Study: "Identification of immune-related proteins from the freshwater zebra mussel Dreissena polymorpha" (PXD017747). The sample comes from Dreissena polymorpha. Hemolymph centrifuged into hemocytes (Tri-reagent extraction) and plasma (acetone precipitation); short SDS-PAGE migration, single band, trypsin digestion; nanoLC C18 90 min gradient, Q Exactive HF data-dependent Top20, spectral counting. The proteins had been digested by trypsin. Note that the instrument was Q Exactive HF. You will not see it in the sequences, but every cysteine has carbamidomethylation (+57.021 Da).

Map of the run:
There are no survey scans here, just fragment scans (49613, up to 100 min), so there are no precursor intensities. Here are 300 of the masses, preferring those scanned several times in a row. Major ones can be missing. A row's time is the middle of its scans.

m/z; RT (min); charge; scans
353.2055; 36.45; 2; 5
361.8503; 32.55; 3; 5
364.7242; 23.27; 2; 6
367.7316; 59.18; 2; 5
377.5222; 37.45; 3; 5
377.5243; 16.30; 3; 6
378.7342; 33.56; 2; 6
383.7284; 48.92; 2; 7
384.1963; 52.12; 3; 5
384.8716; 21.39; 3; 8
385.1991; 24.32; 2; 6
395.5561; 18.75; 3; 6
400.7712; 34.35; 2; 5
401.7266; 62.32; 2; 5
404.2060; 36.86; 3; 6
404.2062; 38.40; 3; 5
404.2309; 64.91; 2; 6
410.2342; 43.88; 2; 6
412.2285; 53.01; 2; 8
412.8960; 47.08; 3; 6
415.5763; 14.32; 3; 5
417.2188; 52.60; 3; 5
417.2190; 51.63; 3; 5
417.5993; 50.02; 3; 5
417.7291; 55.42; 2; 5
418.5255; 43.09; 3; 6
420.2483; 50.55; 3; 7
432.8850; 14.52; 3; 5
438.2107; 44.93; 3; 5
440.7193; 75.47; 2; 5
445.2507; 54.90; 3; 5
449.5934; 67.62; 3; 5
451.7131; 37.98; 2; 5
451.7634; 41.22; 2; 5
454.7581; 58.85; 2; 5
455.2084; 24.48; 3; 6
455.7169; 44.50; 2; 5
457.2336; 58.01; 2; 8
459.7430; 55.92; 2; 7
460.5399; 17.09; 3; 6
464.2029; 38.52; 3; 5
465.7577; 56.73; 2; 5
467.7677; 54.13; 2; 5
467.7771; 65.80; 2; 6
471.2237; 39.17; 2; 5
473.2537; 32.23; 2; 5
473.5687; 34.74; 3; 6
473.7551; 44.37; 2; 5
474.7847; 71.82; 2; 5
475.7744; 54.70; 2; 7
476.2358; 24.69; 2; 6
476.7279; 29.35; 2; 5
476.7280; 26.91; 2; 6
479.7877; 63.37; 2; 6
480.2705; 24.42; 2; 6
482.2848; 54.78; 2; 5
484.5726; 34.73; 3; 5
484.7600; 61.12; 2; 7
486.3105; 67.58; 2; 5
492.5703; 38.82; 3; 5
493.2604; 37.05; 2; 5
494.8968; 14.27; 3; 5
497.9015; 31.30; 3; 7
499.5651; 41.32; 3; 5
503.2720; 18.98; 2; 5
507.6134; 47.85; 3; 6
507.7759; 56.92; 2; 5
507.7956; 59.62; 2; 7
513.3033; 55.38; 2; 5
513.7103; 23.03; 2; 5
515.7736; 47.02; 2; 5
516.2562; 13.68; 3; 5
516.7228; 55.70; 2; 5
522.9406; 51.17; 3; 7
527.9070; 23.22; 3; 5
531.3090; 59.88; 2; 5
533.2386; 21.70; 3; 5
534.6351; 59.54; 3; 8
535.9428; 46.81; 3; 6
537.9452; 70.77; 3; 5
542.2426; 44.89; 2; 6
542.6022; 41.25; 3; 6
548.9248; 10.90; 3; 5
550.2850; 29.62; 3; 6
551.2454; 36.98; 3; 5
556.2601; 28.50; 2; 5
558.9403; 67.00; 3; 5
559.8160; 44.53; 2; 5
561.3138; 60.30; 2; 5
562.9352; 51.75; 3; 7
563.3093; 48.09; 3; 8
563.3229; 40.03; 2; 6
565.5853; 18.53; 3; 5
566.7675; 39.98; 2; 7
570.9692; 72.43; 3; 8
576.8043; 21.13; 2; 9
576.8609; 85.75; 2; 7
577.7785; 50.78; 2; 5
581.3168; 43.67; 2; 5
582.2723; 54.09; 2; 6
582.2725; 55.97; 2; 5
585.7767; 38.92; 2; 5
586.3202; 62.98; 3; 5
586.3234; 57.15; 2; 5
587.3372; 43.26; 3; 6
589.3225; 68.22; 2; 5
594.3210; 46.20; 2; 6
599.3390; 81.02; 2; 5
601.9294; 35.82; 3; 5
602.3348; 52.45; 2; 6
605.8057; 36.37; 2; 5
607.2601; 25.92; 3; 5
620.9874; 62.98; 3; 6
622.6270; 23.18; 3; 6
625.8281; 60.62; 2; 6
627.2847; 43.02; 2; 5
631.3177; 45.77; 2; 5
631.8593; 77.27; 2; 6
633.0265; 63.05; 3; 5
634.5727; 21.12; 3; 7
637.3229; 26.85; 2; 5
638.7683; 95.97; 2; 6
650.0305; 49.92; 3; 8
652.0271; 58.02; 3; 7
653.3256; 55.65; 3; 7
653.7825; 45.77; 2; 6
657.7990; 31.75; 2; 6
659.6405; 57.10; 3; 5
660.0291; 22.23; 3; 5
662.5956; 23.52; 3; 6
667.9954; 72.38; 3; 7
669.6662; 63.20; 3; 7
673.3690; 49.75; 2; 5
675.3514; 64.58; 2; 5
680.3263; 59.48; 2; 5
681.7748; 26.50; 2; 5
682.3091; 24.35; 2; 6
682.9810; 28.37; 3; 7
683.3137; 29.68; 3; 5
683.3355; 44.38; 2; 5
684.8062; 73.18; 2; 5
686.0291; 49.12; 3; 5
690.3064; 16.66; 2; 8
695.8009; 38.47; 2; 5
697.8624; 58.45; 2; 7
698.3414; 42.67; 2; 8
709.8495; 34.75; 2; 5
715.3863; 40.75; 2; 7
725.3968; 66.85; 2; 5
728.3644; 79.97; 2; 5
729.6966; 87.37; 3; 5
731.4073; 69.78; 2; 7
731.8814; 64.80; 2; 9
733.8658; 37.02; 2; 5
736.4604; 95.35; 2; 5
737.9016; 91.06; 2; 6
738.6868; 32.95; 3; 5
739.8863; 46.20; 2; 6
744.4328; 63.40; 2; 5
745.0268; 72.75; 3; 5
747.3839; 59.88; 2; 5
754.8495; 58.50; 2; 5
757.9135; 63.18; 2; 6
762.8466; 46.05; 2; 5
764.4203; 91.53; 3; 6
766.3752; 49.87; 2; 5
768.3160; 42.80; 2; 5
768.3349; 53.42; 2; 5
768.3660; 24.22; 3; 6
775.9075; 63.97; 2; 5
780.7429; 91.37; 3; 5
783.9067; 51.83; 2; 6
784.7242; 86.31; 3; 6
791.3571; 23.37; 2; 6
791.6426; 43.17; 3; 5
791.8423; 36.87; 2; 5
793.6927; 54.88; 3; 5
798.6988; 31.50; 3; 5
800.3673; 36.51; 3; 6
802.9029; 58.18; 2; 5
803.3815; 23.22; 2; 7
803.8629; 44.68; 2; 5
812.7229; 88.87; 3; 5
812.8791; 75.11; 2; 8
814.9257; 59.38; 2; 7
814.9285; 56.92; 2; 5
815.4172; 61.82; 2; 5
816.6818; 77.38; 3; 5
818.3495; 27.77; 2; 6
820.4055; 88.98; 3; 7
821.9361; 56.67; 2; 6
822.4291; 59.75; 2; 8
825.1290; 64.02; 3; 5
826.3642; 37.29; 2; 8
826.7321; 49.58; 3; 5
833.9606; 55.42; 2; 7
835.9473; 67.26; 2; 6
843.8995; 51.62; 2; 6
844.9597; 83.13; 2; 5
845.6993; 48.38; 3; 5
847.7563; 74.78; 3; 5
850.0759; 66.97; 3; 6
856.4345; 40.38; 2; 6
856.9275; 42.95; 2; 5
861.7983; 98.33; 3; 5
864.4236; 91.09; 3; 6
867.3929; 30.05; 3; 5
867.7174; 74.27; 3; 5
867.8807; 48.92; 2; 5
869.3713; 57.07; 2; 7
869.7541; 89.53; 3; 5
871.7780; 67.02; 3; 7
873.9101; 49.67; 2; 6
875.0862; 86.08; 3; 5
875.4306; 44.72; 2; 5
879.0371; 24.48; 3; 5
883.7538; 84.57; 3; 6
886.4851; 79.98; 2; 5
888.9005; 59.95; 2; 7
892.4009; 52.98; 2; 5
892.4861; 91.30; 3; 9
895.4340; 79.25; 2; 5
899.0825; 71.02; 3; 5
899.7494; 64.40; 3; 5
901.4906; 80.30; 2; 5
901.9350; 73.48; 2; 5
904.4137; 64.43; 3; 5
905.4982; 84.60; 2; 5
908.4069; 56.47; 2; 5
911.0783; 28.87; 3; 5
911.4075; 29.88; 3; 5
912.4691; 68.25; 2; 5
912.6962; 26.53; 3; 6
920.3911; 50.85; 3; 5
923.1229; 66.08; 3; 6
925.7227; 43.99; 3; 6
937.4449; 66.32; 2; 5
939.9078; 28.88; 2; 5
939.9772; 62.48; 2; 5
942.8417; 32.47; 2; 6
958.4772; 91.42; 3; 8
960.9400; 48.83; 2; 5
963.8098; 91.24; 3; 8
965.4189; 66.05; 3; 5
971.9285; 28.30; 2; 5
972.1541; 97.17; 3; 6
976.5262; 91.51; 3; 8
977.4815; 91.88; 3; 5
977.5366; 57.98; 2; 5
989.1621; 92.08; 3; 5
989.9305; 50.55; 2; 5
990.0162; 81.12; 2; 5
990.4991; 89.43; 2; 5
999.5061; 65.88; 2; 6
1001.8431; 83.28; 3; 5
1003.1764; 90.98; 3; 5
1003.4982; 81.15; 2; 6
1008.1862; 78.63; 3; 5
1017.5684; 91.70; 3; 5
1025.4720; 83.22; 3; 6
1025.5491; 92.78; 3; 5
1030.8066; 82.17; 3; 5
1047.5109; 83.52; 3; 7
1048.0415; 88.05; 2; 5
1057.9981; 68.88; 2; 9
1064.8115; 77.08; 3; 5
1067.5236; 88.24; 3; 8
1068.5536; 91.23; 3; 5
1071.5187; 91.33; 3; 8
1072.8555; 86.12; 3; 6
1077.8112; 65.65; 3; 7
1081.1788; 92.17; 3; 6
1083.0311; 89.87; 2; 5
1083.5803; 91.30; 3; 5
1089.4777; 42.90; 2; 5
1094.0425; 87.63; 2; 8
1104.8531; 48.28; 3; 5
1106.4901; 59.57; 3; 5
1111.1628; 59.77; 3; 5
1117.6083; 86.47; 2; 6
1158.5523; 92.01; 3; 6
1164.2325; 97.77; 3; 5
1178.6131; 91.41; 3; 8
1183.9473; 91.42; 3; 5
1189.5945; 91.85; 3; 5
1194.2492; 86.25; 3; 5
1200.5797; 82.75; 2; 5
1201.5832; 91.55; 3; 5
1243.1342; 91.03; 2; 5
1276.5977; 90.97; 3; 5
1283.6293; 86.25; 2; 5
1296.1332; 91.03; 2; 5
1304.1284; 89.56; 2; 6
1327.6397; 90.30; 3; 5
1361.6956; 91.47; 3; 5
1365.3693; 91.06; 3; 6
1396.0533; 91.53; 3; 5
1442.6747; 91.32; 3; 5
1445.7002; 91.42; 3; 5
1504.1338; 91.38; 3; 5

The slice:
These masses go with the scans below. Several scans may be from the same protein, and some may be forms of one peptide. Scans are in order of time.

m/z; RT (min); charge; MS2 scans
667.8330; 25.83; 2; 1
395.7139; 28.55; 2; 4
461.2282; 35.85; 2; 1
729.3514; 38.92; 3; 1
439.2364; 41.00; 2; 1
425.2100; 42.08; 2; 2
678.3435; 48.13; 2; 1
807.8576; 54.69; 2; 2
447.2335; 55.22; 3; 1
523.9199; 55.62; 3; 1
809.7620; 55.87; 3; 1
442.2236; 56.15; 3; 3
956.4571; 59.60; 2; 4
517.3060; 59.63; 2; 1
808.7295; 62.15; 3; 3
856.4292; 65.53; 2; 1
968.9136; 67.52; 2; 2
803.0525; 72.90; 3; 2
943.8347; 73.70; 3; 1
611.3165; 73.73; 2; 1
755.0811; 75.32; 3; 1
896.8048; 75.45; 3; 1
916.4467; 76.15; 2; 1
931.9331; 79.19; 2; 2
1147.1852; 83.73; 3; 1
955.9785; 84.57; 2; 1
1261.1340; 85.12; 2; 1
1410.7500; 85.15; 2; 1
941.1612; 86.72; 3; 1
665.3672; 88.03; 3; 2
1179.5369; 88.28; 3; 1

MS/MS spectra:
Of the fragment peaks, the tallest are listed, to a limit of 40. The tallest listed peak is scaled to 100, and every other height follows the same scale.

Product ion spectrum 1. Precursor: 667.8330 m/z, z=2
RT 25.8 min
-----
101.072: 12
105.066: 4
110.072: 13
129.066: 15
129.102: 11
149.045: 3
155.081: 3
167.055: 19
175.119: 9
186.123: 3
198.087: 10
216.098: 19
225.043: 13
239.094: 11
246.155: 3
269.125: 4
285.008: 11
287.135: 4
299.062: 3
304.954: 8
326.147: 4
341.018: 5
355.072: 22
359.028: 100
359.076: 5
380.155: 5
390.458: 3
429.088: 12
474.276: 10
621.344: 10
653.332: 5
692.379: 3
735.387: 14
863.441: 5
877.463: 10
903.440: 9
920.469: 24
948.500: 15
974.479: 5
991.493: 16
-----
What each peak is:
101.072: a_2
129.066: b_2
175.119: y_1
198.087: b_3-H2O
216.098: b_3
246.155: y_2
269.125: int ASQ-H2O
287.135: int ASQ
326.147: b_4-H2O
474.276: y_4
621.344: y_5
735.387: y_6
863.441: y_7
903.440: y_8-NH3
920.469: y_8
974.479: y_9-NH3
991.493: y_9
Likeliest peptide: GASQAGQNFGK(carb)AR
ID confidence: highly likely, 90%
Runners-up: none found

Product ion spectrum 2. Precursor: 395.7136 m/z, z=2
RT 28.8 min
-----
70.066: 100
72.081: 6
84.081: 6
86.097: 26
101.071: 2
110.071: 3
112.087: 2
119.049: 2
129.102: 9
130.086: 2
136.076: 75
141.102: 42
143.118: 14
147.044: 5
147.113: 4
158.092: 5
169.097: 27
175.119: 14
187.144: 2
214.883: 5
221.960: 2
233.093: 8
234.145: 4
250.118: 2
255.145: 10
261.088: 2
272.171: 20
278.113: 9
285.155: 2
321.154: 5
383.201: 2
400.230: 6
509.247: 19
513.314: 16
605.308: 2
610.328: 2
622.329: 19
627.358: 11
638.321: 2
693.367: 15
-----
What each peak is: nothing assigned
Likeliest peptide: unassigned

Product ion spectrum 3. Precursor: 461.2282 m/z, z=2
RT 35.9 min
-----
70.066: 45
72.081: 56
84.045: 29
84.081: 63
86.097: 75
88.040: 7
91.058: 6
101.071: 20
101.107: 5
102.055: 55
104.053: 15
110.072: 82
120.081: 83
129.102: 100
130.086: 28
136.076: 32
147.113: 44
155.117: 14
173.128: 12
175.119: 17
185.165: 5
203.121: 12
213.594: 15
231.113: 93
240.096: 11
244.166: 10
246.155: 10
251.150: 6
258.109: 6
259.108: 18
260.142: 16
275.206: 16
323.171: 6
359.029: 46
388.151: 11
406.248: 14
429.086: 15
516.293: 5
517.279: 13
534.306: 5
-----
What each peak is:
84.045: a_1
84.081: imm. K-NH3
101.071: imm. Q
101.107: imm. K
102.055: imm. E
104.053: imm. M
120.081: imm. F
129.102: y_1-H2O
130.086: y_1-NH3
147.113: y_1
231.113: a_2
259.108: b_2
275.206: y_2
323.171: y_5-H2O++
388.151: b_3
406.248: y_3
516.293: y_4-H2O
517.279: y_4-NH3
534.306: y_4
Likeliest peptide: (pyro)-QFEQMKK
ID confidence: almost certain, 99%
Runners-up: none found

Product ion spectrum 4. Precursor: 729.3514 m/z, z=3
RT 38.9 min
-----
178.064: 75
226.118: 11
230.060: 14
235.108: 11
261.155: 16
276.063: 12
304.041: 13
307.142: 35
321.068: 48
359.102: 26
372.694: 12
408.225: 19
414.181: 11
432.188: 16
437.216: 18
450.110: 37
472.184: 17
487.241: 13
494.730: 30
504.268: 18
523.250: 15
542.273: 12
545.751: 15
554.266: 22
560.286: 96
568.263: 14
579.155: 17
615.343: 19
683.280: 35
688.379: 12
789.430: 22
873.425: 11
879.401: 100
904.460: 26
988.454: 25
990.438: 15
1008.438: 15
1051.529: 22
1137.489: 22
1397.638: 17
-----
What each peak is:
307.142: y_2
372.694: b_6++
414.181: int PGVC
437.216: b_7++
487.241: b_4
494.730: b_8++
560.286: y_5
568.263: b_9++
615.343: b_5
688.379: y_6
789.430: y_7
873.425: b_7
904.460: y_8
988.454: b_8
1051.529: y_9
1397.638: b_11
Likeliest peptide: RLCGKEEDFFDTKPGVCK
ID confidence: more likely than not, 75%
Runners-up: anything else (less likely, 25%)

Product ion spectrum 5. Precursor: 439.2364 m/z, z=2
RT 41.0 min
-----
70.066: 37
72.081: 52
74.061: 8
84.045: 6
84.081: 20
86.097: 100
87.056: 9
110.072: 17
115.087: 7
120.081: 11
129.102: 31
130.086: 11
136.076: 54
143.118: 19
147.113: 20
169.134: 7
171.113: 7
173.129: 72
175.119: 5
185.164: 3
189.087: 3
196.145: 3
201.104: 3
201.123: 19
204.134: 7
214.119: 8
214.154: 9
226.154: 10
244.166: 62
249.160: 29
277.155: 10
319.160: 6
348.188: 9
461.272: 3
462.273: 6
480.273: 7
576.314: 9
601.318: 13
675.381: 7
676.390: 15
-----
What each peak is:
70.066: imm. P
84.045: imm. E-H2O
84.081: imm. K-NH3
86.097: imm. L/I
129.102: y_1-H2O
130.086: y_1-NH3
136.076: imm. Y
147.113: y_1
226.154: y_2-H2O
244.166: y_2
249.160: a_2
277.155: b_2
601.318: y_5
Likeliest peptide: LYLEDPK
ID confidence: highly likely, 85%
Runners-up: anything else (less likely, 15%)

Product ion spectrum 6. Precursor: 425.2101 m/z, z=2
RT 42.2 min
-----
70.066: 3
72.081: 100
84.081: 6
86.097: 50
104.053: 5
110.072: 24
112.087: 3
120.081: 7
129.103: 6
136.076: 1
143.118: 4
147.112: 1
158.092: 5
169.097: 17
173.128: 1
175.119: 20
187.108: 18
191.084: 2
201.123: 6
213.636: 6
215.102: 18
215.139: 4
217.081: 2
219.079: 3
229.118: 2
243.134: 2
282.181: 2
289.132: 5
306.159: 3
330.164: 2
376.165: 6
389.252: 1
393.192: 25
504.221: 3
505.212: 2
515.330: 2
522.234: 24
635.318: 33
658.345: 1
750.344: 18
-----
What each peak is:
72.081: imm. V
86.097: imm. L/I
104.053: imm. M
112.087: imm. R-NH3
158.092: y_1-NH3
175.119: y_1
187.108: a_2
191.084: int SM-CO
201.123: int DL-CO
215.102: b_2
215.139: int LE-CO
217.081: int ES
219.079: int SM
229.118: int DL
243.134: int LE
289.132: y_2-NH3
306.159: y_2
330.164: int LES
376.165: y_3-NH3
393.192: y_3
504.221: y_4-H2O
505.212: y_4-NH3
522.234: y_4
635.318: y_5
750.344: y_6
Likeliest peptide: VDLESMR
ID confidence: almost certain, 99%
Runners-up: none found

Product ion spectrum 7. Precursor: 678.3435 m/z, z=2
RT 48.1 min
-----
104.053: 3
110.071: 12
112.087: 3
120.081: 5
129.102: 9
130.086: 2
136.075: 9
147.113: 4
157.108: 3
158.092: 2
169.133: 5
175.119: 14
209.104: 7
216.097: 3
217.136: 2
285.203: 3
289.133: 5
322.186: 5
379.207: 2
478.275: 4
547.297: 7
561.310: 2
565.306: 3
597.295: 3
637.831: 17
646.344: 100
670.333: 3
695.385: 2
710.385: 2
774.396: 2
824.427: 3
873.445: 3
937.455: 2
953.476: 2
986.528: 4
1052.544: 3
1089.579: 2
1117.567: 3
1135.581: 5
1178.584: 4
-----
What each peak is:
104.053: imm. M
112.087: imm. R-NH3
136.075: imm. Y
157.108: y_1-H2O
158.092: y_1-NH3
175.119: y_1
289.133: y_2-NH3
597.295: b_5-CH4SO
646.344: prec-CH4SO++
695.385: y_5
710.385: b_6-CH4SO
774.396: b_6
824.427: y_6
873.445: b_7-CH4SO
937.455: b_7
953.476: y_7
986.528: b_8-CH4SO
1052.544: y_8
1117.567: b_9-CH4SO
1135.581: y_9-CH4SO
Likeliest peptide: RM(ox)VEEIYLMR
ID confidence: almost certain, 99%
Runners-up: none found

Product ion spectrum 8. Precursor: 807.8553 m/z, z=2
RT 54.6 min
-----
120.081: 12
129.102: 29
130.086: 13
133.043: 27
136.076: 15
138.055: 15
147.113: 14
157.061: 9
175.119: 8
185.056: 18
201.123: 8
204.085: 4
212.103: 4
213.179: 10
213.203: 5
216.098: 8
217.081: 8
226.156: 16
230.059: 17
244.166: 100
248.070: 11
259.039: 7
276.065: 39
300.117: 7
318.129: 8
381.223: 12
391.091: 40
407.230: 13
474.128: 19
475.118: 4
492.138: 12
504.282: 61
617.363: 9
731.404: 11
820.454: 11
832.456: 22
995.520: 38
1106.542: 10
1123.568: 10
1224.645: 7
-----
What each peak is:
129.102: y_1-H2O
130.086: y_1-NH3
133.043: a_1
136.076: imm. Y
147.113: y_1
216.098: int TN
217.081: int DT
226.156: y_2-H2O
244.166: y_2
248.070: a_2
276.065: b_2
391.091: b_3
407.230: y_3
474.128: b_4-H2O
492.138: b_4
504.282: y_4
617.363: y_5
731.404: y_6
832.456: y_7
995.520: y_8
1106.542: y_9-NH3
1123.568: y_9
Likeliest peptide: CDDTQYTNLPYPK
ID confidence: almost certain, 99%
Runners-up: none found

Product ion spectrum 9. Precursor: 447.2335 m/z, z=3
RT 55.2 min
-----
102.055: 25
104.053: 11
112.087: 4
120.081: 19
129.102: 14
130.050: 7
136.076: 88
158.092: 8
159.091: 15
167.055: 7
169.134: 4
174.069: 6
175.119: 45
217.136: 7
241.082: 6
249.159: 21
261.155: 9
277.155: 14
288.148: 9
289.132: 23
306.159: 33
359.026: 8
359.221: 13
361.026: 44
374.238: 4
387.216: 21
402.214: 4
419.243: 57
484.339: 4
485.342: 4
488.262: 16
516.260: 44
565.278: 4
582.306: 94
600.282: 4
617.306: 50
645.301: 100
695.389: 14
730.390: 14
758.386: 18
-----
Against scan 7, the neutral mass is about 15.99 Da lighter. The peaks in common include that scan's y_1 and y_5. Shifted by that mass: scan 7's b_6 to 758.386.
What each peak is:
102.055: imm. E
104.053: imm. M
112.087: imm. R-NH3
136.076: imm. Y
158.092: y_1-NH3
175.119: y_1
249.159: int IY-CO
277.155: int IY
288.148: b_2
289.132: y_2-NH3
306.159: y_2
359.221: a_3
387.216: b_3
402.214: y_3-NH3
419.243: y_3
488.262: a_4
516.260: b_4
565.278: y_4-NH3
582.306: y_4
617.306: a_5
645.301: b_5
695.389: y_5
730.390: a_6
758.386: b_6
Likeliest peptide: RMVEEIYLMR
ID confidence: almost certain, 99%
Runners-up: none found

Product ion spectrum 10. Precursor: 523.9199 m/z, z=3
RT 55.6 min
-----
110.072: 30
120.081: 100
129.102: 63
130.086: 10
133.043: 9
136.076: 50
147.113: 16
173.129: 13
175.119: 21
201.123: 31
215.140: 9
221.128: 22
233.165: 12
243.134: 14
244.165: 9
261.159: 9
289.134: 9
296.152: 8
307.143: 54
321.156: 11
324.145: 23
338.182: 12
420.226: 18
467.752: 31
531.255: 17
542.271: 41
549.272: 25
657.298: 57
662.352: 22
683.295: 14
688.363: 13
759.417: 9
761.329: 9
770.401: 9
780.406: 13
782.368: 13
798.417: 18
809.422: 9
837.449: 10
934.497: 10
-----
What each peak is:
120.081: imm. F
129.102: y_1-H2O
130.086: y_1-NH3
133.043: imm. C(cam)
147.113: y_1
289.134: y_2-H2O
307.143: y_2
420.226: y_3
531.255: y_4-H2O
549.272: y_4
662.352: y_5
761.329: b_7
809.422: y_6
Likeliest peptide: SKEDATEFLEICK
ID confidence: almost certain, 99%
Runners-up: none found

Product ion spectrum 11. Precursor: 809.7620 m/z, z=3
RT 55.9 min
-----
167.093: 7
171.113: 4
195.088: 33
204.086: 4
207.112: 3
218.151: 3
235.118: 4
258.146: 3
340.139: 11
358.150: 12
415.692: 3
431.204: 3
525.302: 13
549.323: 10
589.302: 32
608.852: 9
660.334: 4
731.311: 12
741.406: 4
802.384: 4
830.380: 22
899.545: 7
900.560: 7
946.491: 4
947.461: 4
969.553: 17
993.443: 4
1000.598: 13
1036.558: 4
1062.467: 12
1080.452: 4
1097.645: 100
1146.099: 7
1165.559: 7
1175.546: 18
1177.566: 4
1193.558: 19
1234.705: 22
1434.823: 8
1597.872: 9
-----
What each peak is:
167.093: a_2
195.088: b_2
235.118: int HP
340.139: b_3-H2O
358.150: b_3
415.692: b_8++
549.323: y_9++
608.852: y_10-H2O++
731.311: b_7
741.406: int PTSLWR
802.384: a_8
830.380: b_8
899.545: y_7
993.443: b_9
1000.598: y_8
1062.467: b_10-H2O
1097.645: y_9
1165.559: a_11
1175.546: b_11-H2O
1193.558: b_11
1234.705: y_10
1434.823: y_12
1597.872: y_13
Likeliest peptide: HGYTTNGVYSIHPTSLWRPLK
ID confidence: highly likely, 90%
Runners-up: none found

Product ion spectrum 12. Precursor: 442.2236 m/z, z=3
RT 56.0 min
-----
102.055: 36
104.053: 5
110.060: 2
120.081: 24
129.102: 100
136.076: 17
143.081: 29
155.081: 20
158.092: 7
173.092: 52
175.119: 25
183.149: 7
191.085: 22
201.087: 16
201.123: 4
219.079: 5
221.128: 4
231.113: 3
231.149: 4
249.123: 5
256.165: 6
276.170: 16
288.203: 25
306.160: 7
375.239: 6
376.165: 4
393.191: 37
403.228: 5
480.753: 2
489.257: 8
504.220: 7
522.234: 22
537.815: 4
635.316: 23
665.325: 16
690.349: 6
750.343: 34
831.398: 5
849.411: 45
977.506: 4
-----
Against scan 6, the neutral mass is about 475.24 Da heavier. Recurring here: scan 6's y_1, y_2, y_3, y_4, y_5 and y_6. Moved by the same mass: that scan's b_2 to 690.349 (b_6 here).
What each peak is:
102.055: imm. E
104.053: imm. M
120.081: imm. F
158.092: y_1-NH3
173.092: a_2
175.119: y_1
191.085: int SM-CO
201.087: b_2
219.079: int SM
276.170: int FK
306.160: y_2
375.239: int FKV
376.165: y_3-NH3
393.191: y_3
489.257: y_8++
504.220: y_4-H2O
522.234: y_4
635.316: y_5
690.349: b_6
750.343: y_6
831.398: y_7-H2O
849.411: y_7
977.506: y_8
Likeliest peptide: AEFKVDLESMR
ID confidence: almost certain, 99%
Runners-up: none found

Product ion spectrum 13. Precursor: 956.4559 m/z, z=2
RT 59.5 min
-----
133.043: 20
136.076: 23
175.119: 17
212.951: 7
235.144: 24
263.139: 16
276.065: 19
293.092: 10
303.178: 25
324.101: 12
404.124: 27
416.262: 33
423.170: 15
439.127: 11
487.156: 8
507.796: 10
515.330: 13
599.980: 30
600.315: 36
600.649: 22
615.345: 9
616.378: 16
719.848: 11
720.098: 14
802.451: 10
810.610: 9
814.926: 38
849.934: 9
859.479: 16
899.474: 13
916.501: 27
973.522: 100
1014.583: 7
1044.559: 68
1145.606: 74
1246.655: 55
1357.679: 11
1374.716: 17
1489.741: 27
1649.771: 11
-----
What each peak is:
133.043: imm. C(cam)
136.076: imm. Y
175.119: y_1
235.144: a_2
263.139: b_2
276.065: int CD
303.178: y_2
324.101: int YC
404.124: int CDQ
416.262: y_3
423.170: b_3
439.127: int YCD
515.330: y_4
616.378: y_5
802.451: y_6
859.479: y_7
899.474: y_8-NH3
916.501: y_8
973.522: y_9
1044.559: y_10
1145.606: y_11
1246.655: y_12
1357.679: y_13-NH3
1374.716: y_13
1489.741: y_14
1649.771: y_15
Likeliest peptide: VYCDQTTAGGGWTVIQR
ID confidence: almost certain, 99%
Runners-up: none found

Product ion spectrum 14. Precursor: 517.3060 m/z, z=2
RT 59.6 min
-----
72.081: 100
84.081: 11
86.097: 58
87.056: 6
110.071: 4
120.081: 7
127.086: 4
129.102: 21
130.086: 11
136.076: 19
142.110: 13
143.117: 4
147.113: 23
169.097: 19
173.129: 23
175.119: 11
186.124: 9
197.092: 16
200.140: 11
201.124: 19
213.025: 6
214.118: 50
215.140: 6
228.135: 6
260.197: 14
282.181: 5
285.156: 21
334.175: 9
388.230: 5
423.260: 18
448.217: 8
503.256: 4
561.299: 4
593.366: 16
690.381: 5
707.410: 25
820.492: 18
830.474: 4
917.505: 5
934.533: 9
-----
What each peak is:
72.081: imm. V
84.081: imm. K-NH3
86.097: imm. L/I
87.056: imm. N
129.102: y_1-H2O
130.086: y_1-NH3
136.076: imm. Y
147.113: y_1
186.124: a_2
197.092: b_2-NH3
200.140: int NI-CO
214.118: b_2
228.135: int NI
260.197: y_2
285.156: int ING
334.175: int GLY
423.260: y_3
448.217: int NGLY
593.366: y_5
690.381: y_6-NH3
707.410: y_6
820.492: y_7
917.505: y_8-NH3
934.533: y_8
Likeliest peptide: VNINGLYLK
ID confidence: highly likely, 90%
Runners-up: VNINGIYLK (less likely, 10%)
Leucine and isoleucine cannot be told apart here.

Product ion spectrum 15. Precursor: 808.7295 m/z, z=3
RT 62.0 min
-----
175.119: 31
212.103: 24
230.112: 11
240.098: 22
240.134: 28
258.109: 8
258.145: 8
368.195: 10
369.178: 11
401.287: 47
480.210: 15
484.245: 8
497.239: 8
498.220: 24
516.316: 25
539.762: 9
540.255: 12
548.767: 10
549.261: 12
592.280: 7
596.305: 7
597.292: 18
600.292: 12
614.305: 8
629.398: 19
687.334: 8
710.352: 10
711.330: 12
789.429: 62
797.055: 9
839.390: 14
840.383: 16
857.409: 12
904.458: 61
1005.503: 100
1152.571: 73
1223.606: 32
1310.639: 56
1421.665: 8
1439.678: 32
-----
What each peak is:
175.119: y_1
230.112: a_2
240.098: b_2-H2O
240.134: int EK-H2O
258.109: b_2
258.145: int EK
368.195: b_3-H2O
369.178: b_3-NH3
401.287: y_3
484.245: b_8-H2O++
497.239: b_4-H2O
498.220: b_4-NH3
516.316: y_4
548.767: b_9-H2O++
549.261: b_9-NH3++
592.280: b_10-H2O++
596.305: b_5-H2O
597.292: b_5-NH3
629.398: y_5
711.330: b_6-NH3
789.429: y_6
839.390: b_7-H2O
840.383: b_7-NH3
857.409: b_7
904.458: y_7
1005.503: y_8
1152.571: y_9
1223.606: y_10
1310.639: y_11
1421.665: y_12-H2O
1439.678: y_12
Likeliest peptide: QEKEVNEKESAFTDCLDLLR
ID confidence: almost certain, 99%
Runners-up: none found

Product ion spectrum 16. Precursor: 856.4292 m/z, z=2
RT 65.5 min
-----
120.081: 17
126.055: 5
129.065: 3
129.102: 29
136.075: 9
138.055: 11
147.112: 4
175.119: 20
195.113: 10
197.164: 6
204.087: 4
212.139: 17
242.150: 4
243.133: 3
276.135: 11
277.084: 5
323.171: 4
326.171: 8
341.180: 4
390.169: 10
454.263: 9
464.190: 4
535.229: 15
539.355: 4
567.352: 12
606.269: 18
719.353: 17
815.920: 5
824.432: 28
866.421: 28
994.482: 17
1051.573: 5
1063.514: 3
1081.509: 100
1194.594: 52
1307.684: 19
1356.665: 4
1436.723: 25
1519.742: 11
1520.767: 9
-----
What each peak is:
120.081: imm. F
175.119: y_1
212.139: b_2-CH4SO
243.133: int EL
276.135: b_2
277.084: int M(ox)E
341.180: b_3-CH4SO
390.169: int M(ox)EL
464.190: y_3
535.229: y_4
567.352: b_5-CH4SO
606.269: y_5
719.353: y_6
824.432: prec-CH4SO++
866.421: y_7
994.482: y_8
1081.509: y_9
1194.594: y_10
1307.684: y_11
1436.723: y_12
1519.742: b_13-H2O
Likeliest peptide: KM(ox)ELISQFLAACER
ID confidence: almost certain, 99%
Runners-up: none found

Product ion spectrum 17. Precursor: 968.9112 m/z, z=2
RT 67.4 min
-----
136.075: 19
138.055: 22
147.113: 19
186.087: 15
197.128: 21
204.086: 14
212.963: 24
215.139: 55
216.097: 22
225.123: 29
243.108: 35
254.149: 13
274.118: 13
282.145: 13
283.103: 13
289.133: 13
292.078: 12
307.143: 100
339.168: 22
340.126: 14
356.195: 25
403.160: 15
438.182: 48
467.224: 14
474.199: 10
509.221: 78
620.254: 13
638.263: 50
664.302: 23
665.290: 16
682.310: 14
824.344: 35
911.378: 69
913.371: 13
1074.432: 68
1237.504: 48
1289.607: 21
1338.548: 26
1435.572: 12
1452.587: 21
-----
What each peak is:
136.075: imm. Y
147.113: y_1
186.087: int GQ
215.139: a_2
216.097: int NT
225.123: b_2-H2O
243.108: int QN
274.118: int SW
282.145: b_3-H2O
289.133: y_2-H2O
292.078: int MC
307.143: y_2
339.168: b_4-H2O
356.195: int LGGQ
403.160: int SWE
438.182: y_3
467.224: b_5-H2O
474.199: int SWEA
509.221: y_4
620.254: y_5-H2O
638.263: y_5
682.310: b_7-H2O
824.344: y_6
911.378: y_7
1074.432: y_8
1237.504: y_9
1338.548: y_10
1435.572: y_11-NH3
1452.587: y_11
Likeliest peptide: ELGGQNTYYSWEAMCK
ID confidence: almost certain, 99%
Runners-up: none found

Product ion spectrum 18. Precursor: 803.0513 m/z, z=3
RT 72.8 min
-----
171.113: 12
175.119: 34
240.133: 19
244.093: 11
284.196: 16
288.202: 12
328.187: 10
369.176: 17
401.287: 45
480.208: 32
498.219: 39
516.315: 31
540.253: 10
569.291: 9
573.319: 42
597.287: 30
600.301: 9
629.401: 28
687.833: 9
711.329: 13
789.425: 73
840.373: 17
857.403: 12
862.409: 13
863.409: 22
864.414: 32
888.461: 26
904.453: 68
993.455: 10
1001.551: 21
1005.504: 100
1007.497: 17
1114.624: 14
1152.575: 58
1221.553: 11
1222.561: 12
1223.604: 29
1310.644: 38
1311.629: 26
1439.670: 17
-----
Compared with scan 15, this peptide measures about 17.03 Da lighter. The peaks in common include that scan's y_5, y_6, y_7, y_8, y_9, y_10, y_11 and y_12. Moved by the same mass: scan 15's b_7 to 840.373.
What each peak is:
175.119: y_1
244.093: int NE
288.202: y_2
369.176: b_3
401.287: y_3
480.208: b_4-H2O
498.219: b_4
516.315: y_4
540.253: b_9-H2O++
569.291: a_5
597.287: b_5
629.401: y_5
711.329: b_6
789.425: y_6
840.373: b_7
904.453: y_7
1005.504: y_8
1152.575: y_9
1223.604: y_10
1310.644: y_11
1439.670: y_12
Likeliest peptide: (pyro)-QEKEVNEKESAFTDCLDLLR
ID confidence: almost certain, 99%
Runners-up: none found

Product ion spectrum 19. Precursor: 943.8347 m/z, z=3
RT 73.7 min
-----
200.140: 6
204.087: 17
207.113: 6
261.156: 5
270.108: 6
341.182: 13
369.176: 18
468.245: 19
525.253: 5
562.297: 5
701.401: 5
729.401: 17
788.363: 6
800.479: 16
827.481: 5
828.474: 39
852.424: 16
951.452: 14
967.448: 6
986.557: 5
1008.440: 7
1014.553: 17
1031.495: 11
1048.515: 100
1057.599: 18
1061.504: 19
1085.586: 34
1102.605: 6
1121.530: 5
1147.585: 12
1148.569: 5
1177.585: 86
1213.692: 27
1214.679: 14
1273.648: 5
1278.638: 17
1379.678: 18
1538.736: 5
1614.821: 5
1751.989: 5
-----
What each peak is:
200.140: int AK
261.156: y_2
270.108: int PDG
341.182: int KPD
369.176: int PDGV
468.245: int PDGVV
562.297: y_5
729.401: b_6
800.479: a_7
828.474: b_7
951.452: y_8
986.557: a_8
1014.553: b_8
1031.495: y_9-NH3
1048.515: y_9
1057.599: a_9
1085.586: b_9
1147.585: y_10
1213.692: b_10
1614.821: y_15
Likeliest peptide: RYPVNVVWAKPDGVVVPPEYMGLNK at M+2
ID confidence: highly likely, 90%
Runners-up: none found

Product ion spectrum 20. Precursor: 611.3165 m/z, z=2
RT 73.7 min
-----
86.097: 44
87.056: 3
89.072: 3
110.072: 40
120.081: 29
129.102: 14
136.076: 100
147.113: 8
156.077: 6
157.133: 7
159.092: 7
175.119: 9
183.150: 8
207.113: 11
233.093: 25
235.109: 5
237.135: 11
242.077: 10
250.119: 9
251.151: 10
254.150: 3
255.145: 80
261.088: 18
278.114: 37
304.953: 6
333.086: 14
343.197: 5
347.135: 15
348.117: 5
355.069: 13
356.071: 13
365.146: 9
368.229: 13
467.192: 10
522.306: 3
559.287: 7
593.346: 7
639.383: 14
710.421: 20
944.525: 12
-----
What each peak is:
86.097: imm. L/I
87.056: imm. N
110.072: imm. H
120.081: imm. F
136.076: imm. Y
207.113: int SF-CO
235.109: int SF
237.135: y_2-H2O
250.119: a_2
251.151: int IH
255.145: y_2
261.088: b_2-NH3
278.114: b_2
343.197: int AGTL
347.135: b_3-H2O
348.117: b_3-NH3
365.146: b_3
368.229: y_3
639.383: y_6
710.421: y_7
944.525: y_9
Likeliest peptide: YNSFAGTLIHV
ID confidence: almost certain, 99%
Runners-up: none found

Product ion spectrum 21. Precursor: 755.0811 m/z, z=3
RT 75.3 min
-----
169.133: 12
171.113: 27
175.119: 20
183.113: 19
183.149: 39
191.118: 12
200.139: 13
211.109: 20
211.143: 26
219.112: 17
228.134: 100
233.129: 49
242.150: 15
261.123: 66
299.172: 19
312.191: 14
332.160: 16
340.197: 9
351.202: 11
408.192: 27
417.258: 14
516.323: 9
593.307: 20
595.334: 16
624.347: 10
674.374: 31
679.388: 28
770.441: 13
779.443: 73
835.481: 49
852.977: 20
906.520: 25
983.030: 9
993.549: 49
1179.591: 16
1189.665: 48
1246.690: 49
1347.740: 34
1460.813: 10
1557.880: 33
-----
What each peak is:
175.119: y_1
183.149: int PL-CO
200.139: a_2
211.109: b_2-NH3
211.143: int PL
228.134: b_2
233.129: int PY-CO
261.123: int PY
299.172: b_3
312.191: int PLT
332.160: int APY
340.197: y_5++
408.192: int PYF
417.258: y_3
516.323: y_4
595.334: y_11++
674.374: y_13++
679.388: y_5
770.441: y_15-H2O++
779.443: y_15++
835.481: y_7
852.977: y_16++
906.520: y_8
983.030: y_18++
993.549: y_9
1189.665: y_11
1246.690: y_12
1347.740: y_13
1460.813: y_14
1557.880: y_15
Likeliest peptide: LNAPYFPLTGPVSAGVYVNKR
ID confidence: almost certain, 99%
Runners-up: none found

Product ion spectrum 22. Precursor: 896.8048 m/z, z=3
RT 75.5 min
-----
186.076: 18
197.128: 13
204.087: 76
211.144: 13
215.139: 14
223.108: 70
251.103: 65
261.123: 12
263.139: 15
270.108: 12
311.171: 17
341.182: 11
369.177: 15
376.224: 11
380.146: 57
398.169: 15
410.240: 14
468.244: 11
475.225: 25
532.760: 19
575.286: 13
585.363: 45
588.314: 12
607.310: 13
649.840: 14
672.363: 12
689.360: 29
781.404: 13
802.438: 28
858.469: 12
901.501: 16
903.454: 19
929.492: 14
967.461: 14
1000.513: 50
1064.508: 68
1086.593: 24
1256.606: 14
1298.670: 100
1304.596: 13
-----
What each peak is:
261.123: b_2
475.225: y_8-H2O++
532.760: y_9++
672.363: b_6
901.501: a_8
903.454: y_8-CH4SO
929.492: b_8
967.461: y_8
1000.513: y_9-CH4SO
1064.508: y_9
Likeliest peptide: YPVNVVWAKPDGVVVPPEYM(ox)GLNK at M+1
ID confidence: about even, 60%
Runners-up: anything else (about even, 40%)

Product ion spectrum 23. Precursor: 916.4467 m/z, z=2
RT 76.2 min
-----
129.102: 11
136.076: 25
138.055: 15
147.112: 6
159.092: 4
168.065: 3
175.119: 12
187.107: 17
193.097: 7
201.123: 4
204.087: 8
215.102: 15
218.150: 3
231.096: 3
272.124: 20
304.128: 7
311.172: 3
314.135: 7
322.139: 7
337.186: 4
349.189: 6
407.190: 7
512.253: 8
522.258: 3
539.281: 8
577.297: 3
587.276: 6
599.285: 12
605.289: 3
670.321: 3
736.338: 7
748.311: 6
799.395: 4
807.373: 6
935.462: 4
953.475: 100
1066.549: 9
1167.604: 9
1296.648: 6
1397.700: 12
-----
What each peak is:
129.102: y_1-H2O
136.076: imm. Y
147.112: y_1
187.107: a_2
201.123: y_2-NH3
215.102: b_2
218.150: y_2
231.096: int TE
272.124: b_3
304.128: int GYT-H2O
322.139: int GYT
349.189: y_3
512.253: y_4
599.285: y_5
605.289: int PGSLSY
748.311: b_7-H2O
799.395: y_7
935.462: y_9-H2O
953.475: y_9
1066.549: y_10
1167.604: y_11
1296.648: y_12
1397.700: y_13
Likeliest peptide: DVGYTETIPGSLSYMAK
ID confidence: more likely than not, 75%
Runners-up: anything else (less likely, 25%)

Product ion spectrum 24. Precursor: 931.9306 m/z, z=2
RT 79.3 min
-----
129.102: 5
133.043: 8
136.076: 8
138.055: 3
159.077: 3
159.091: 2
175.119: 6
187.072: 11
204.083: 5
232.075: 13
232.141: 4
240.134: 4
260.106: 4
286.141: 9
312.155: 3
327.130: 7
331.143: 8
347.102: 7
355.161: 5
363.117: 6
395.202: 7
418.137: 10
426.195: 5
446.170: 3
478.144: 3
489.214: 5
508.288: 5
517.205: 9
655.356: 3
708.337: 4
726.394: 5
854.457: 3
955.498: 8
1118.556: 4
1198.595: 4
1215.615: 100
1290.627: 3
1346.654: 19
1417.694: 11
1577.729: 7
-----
What each peak is:
133.043: imm. C(cam)
136.076: imm. Y
159.077: a_2
175.119: y_1
187.072: b_2
232.075: int CA
232.141: y_2
260.106: int VC
286.141: b_3
331.143: int AVC
363.117: int CAM
395.202: y_3
446.170: b_4
489.214: a_5
508.288: y_4
517.205: b_5
655.356: y_5
708.337: int PYTQAF
726.394: y_6
854.457: y_7
955.498: y_8
1118.556: y_9
1198.595: y_10-NH3
1215.615: y_10
1346.654: y_11
1417.694: y_12
1577.729: y_13
Likeliest peptide: DAVCAMPYTQAFIYGR
ID confidence: almost certain, 99%
Runners-up: none found

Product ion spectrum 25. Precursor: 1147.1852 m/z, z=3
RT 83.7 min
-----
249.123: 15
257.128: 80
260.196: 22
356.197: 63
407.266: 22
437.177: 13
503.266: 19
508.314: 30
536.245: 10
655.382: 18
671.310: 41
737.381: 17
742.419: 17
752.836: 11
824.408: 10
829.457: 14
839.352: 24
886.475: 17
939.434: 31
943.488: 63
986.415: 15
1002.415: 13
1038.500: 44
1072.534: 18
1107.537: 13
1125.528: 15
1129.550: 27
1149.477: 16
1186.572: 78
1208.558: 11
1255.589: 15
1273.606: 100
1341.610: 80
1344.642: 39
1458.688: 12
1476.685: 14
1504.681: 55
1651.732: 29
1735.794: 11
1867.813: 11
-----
What each peak is: nothing assigned
Likeliest peptide: unidentified

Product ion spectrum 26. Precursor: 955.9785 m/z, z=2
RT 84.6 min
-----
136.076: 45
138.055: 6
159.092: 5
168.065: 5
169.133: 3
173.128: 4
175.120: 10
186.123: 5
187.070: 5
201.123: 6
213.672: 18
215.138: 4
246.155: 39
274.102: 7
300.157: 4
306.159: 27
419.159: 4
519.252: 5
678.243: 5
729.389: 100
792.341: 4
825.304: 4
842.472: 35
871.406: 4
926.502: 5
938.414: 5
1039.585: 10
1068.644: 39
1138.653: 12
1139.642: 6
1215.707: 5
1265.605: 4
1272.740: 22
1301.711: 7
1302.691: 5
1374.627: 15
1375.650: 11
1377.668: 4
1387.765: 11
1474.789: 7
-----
What each peak is:
173.128: int IS-CO
175.120: y_1
187.070: int AD
201.123: int IS
246.155: y_2
274.102: int SAD
419.159: b_4-H2O
519.252: y_5
678.243: b_7-H2O
729.389: y_7
825.304: b_8-H2O
842.472: y_8
1068.644: y_10
1215.707: y_11
1272.740: y_12
1387.765: y_13
1474.789: y_14
Likeliest peptide: DFSSSDGFLLLPISADAR
ID confidence: almost certain, 99%
Runners-up: none found

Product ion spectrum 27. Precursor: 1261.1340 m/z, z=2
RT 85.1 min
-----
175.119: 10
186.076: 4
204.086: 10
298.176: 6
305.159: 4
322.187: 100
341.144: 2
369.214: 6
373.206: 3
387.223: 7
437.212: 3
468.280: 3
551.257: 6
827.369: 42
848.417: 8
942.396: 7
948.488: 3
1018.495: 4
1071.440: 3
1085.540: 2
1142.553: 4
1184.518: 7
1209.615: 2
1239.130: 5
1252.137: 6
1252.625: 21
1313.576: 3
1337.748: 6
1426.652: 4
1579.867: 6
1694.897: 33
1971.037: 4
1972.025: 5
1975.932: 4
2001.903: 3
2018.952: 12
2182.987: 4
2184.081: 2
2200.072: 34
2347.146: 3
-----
What each peak is:
175.119: y_1
298.176: b_3-H2O
305.159: y_2-NH3
322.187: y_2
341.144: int PNE
369.214: b_4-H2O
373.206: int TTAV
387.223: b_4
437.212: y_3
468.280: b_5-H2O
551.257: y_4
827.369: y_6
848.417: y_13++
942.396: y_7
1018.495: y_16++
1071.440: y_8
1184.518: y_9
1252.137: prec-H2O++
1252.625: prec-NH3++
1313.576: y_10
1337.748: b_12
1426.652: y_11
1579.867: b_14
1694.897: b_15
2018.952: y_16-NH3
2200.072: b_19
2347.146: b_20
Likeliest peptide: LTTAVPNELRIELEDFENDFR
ID confidence: almost certain, 99%
Runners-up: none found

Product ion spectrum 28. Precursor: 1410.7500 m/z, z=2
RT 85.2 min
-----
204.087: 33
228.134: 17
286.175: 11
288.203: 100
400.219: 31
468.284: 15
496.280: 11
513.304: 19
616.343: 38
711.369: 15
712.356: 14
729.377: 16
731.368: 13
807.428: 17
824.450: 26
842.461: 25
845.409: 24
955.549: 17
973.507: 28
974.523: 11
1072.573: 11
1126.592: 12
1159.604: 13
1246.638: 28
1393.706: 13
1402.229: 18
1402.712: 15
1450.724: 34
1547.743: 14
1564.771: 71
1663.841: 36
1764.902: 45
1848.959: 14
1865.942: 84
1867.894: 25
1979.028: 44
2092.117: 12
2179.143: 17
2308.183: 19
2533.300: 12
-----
What each peak is:
228.134: int LN
286.175: b_3
288.203: y_2
400.219: b_4
496.280: b_5-NH3
513.304: b_5
616.343: y_5
711.369: b_7-H2O
712.356: b_7-NH3
729.377: b_7
731.368: y_6
824.450: b_8-H2O
842.461: b_8
845.409: y_7
955.549: b_9
973.507: y_8
1072.573: y_9
1159.604: y_10
1246.638: y_11
1393.706: y_12
1402.229: prec-NH3++
1450.724: y_13
1547.743: y_14-NH3
1564.771: y_14
1663.841: y_15
1764.902: y_16
1865.942: y_17
1979.028: y_18
2092.117: y_19
2179.143: y_20
2308.183: y_21
2533.300: b_24
Likeliest peptide: TALNIESLITTVNGFSSVKNDVNDIR
ID confidence: highly likely, 90%
Runners-up: none found

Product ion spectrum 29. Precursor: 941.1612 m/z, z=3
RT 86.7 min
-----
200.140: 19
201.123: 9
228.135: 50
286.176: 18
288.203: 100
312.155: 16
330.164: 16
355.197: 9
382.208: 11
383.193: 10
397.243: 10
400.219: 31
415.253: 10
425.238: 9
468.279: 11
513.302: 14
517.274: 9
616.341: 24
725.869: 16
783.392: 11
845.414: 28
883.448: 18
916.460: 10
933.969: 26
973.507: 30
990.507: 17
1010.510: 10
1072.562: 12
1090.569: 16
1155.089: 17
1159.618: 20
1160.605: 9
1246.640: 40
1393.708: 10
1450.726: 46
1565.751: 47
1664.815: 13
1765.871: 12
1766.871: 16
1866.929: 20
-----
Compared with scan 28, this peptide measures about 0.98 Da heavier. Shared peaks include scan 28's y_5, y_7, y_8, y_9, y_10, y_11, y_12 and y_13. Moved by the same mass: that scan's y_14 to 1565.751, y_15 to 1664.815, y_16 to 1765.871, y_17 to 1866.929.
What each peak is:
200.140: int LN-CO
201.123: int SL
228.135: int LN
286.176: b_3
288.203: y_2
312.155: int IES-H2O
330.164: int IES
382.208: b_4-H2O
383.193: b_4-NH3
400.219: b_4
415.253: int SLIT
513.302: b_5
517.274: y_4
616.341: y_5
725.869: y_13++
783.392: y_14++
845.414: y_7
883.448: y_16++
933.969: y_17++
973.507: y_8
990.507: y_18++
1072.562: y_9
1090.569: y_20++
1155.089: y_21++
1159.618: y_10
1246.640: y_11
1393.708: y_12
1450.726: y_13
1565.751: y_14
1664.815: y_15
1765.871: y_16
1766.871: y_16 isotope
1866.929: y_17
Likeliest peptide: TALNIESLITTVN(deam)GFSSVKNDVNDIR
ID confidence: almost certain, 99%
Runners-up: none found

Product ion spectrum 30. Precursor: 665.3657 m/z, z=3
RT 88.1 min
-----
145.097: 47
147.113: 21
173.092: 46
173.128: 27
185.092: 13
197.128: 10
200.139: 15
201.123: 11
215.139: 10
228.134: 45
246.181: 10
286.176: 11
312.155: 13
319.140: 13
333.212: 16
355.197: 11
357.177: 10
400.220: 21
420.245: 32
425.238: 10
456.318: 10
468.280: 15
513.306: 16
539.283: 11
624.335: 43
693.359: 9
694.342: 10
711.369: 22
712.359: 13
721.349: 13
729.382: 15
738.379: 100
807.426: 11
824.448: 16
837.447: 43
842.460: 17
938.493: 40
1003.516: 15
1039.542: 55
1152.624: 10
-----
Relative to scan 28, the neutral mass is about 826.41 Da lighter. Recurring here: scan 28's b_3, b_4, b_5, b_7 and b_8. Shifted by that mass: that scan's y_15 to 837.447 (y_8 here), y_16 to 938.493 (y_9 here), y_17 to 1039.542 (y_10 here), y_18 to 1152.624 (y_11 here).
What each peak is:
145.097: a_2
147.113: y_1
173.092: b_2
173.128: int SL-CO
197.128: int IT-H2O
200.139: int LN-CO
201.123: int SL
215.139: int IT
228.134: int LN
246.181: y_2
286.176: b_3
319.140: int NGF
333.212: y_3
357.177: int NIE
400.220: b_4
420.245: y_4
513.306: b_5
624.335: y_6
711.369: b_7-H2O
721.349: y_7-NH3
729.382: b_7
738.379: y_7
824.448: b_8-H2O
837.447: y_8
842.460: b_8
938.493: y_9
1039.542: y_10
1152.624: y_11
Likeliest peptide: TALNIESLITTVNGFSSVK
ID confidence: almost certain, 99%
Runners-up: none found

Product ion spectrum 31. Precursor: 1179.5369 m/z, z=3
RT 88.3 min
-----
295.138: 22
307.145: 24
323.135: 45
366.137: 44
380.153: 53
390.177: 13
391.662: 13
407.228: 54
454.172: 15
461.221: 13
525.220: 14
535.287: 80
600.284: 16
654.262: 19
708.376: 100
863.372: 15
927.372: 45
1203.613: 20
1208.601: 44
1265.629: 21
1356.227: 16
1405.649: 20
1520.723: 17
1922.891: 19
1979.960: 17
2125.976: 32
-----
What each peak is:
307.145: y_2
461.221: y_4-CH4SO
525.220: y_4
600.284: b_6-H2O
654.262: y_5
863.372: y_7-CH4SO
927.372: y_7
1922.891: b_18-NH3
Likeliest peptide: VTGSCLDFIDEFAKELGGQNTYYSWEAM(ox)CK at M+1
ID confidence: about even, 50%
Runners-up: VTGSCLDFIDEFAKELGGQN(deam)TYYSWEAM(ox)CK (less likely, 5%); anything else (about even, 45%)
Deamidation and a 13C precursor both add about 1 Da.

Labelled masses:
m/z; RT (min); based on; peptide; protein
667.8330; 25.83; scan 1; GASQAGQNFGK(carb)AR; Transgelin (A0A9D4CG07)
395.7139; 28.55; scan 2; unknown; -
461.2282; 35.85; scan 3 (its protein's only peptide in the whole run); (pyro)-QFEQMKK; VWFA domain-containing protein (A0A9D4J5Z2) (rests on one peptide)
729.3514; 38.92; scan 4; RLCGKEEDFFDTKPGVCK (uncertain); -
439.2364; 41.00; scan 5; LYLEDPK; E1 ubiquitin-activating enzyme (A0A9D4JP70)
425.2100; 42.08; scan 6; VDLESMR; Fibrinogen C-terminal domain-containing protein (A0A9D4RXT6)
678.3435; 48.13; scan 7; RM(ox)VEEIYLMR; Fibrinogen C-terminal domain-containing protein (A0A9D4RXT6)
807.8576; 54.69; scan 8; CDDTQYTNLPYPK; Uncharacterized protein (A0A9D4D5V9)
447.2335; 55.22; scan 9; RMVEEIYLMR; Fibrinogen C-terminal domain-containing protein (A0A9D4RXT6)
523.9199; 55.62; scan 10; SKEDATEFLEICK; E1 ubiquitin-activating enzyme (A0A9D4JP70)
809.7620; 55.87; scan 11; HGYTTNGVYSIHPTSLWRPLK; Fibrinogen C-terminal domain-containing protein (A0A9D4RXT6)
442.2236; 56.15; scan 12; AEFKVDLESMR; Fibrinogen C-terminal domain-containing protein (A0A9D4RXT6)
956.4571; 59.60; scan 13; VYCDQTTAGGGWTVIQR; Fibrinogen C-terminal domain-containing protein (A0A9D4RXT6)
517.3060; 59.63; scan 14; VNINGLYLK; Fibrinogen C-terminal domain-containing protein (A0A9D4RXT6)
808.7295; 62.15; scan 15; QEKEVNEKESAFTDCLDLLR; Fibrinogen C-terminal domain-containing protein (A0A9D4RXT6)
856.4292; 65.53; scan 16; KM(ox)ELISQFLAACER; Transgelin (A0A9D4CG07)
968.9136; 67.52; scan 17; ELGGQNTYYSWEAMCK; Uncharacterized protein (A0A9D4D5V9)
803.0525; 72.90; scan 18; (pyro)-QEKEVNEKESAFTDCLDLLR; Fibrinogen C-terminal domain-containing protein (A0A9D4RXT6)
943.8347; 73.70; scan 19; RYPVNVVWAKPDGVVVPPEYMGLNK at M+2; Uncharacterized protein (A0A9D4D5V9)
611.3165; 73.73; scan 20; YNSFAGTLIHV; a variant or close relative of C1q domain-containing protein (A0A9D4FXG6)
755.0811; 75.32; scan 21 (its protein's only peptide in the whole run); LNAPYFPLTGPVSAGVYVNKR; Lipid transport open beta-sheet domain-containing protein (A0A9D4CVH9) (rests on one peptide)
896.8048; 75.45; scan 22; YPVNVVWAKPDGVVVPPEYM(ox)GLNK at M+1 (uncertain); Uncharacterized protein (A0A9D4D5V9), if the peptide is right
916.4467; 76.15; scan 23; DVGYTETIPGSLSYMAK (uncertain); -
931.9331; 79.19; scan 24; DAVCAMPYTQAFIYGR; Uncharacterized protein (A0A9D4D5V9)
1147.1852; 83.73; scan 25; unknown; -
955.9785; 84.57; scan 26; DFSSSDGFLLLPISADAR; Sushi domain-containing protein (A0A9D4HI63)
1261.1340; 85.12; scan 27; LTTAVPNELRIELEDFENDFR; Fibrinogen C-terminal domain-containing protein (A0A9D4RXT6)
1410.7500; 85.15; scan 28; TALNIESLITTVNGFSSVKNDVNDIR; Fibrinogen C-terminal domain-containing protein (A0A9D4RXT6)
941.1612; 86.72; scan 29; TALNIESLITTVN(deam)GFSSVKNDVNDIR; Fibrinogen C-terminal domain-containing protein (A0A9D4RXT6)
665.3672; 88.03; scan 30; TALNIESLITTVNGFSSVK; Fibrinogen C-terminal domain-containing protein (A0A9D4RXT6)
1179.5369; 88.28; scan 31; VTGSCLDFIDEFAKELGGQNTYYSWEAM(ox)CK at M+1 (uncertain); Uncharacterized protein (A0A9D4D5V9), if the peptide is right

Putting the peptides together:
- Scans 1 and 16: 2 peptides of Transgelin (DPMN_050046, A0A9D4CG07). These scans cover residues 88-101 and 176-188 of its 192 residues.
- Scans 5 and 10: 2 peptides of E1 ubiquitin-activating enzyme (DPMN_121144, A0A9D4JP70). These scans cover residues 344-356 and 657-663 of its 1047 residues.
- Scans 6, 7, 9, 11, 12, 13, 14, 15, 18, 27, 28, 29 and 30: 10 peptides of Fibrinogen C-terminal domain-containing protein (DPMN_008971, A0A9D4RXT6). These scans cover residues 4-24, 103-128, 135-192, 228-248 and 314-322 of its 354 residues.
- Scans 8, 17, 19 and 24: 4 peptides of Uncharacterized protein (DPMN_045243, A0A9D4D5V9). These scans cover residues 30-45, 54-66, 101-116 and 119-143 of its 250 residues. Scans 22 and 31 may belong here too.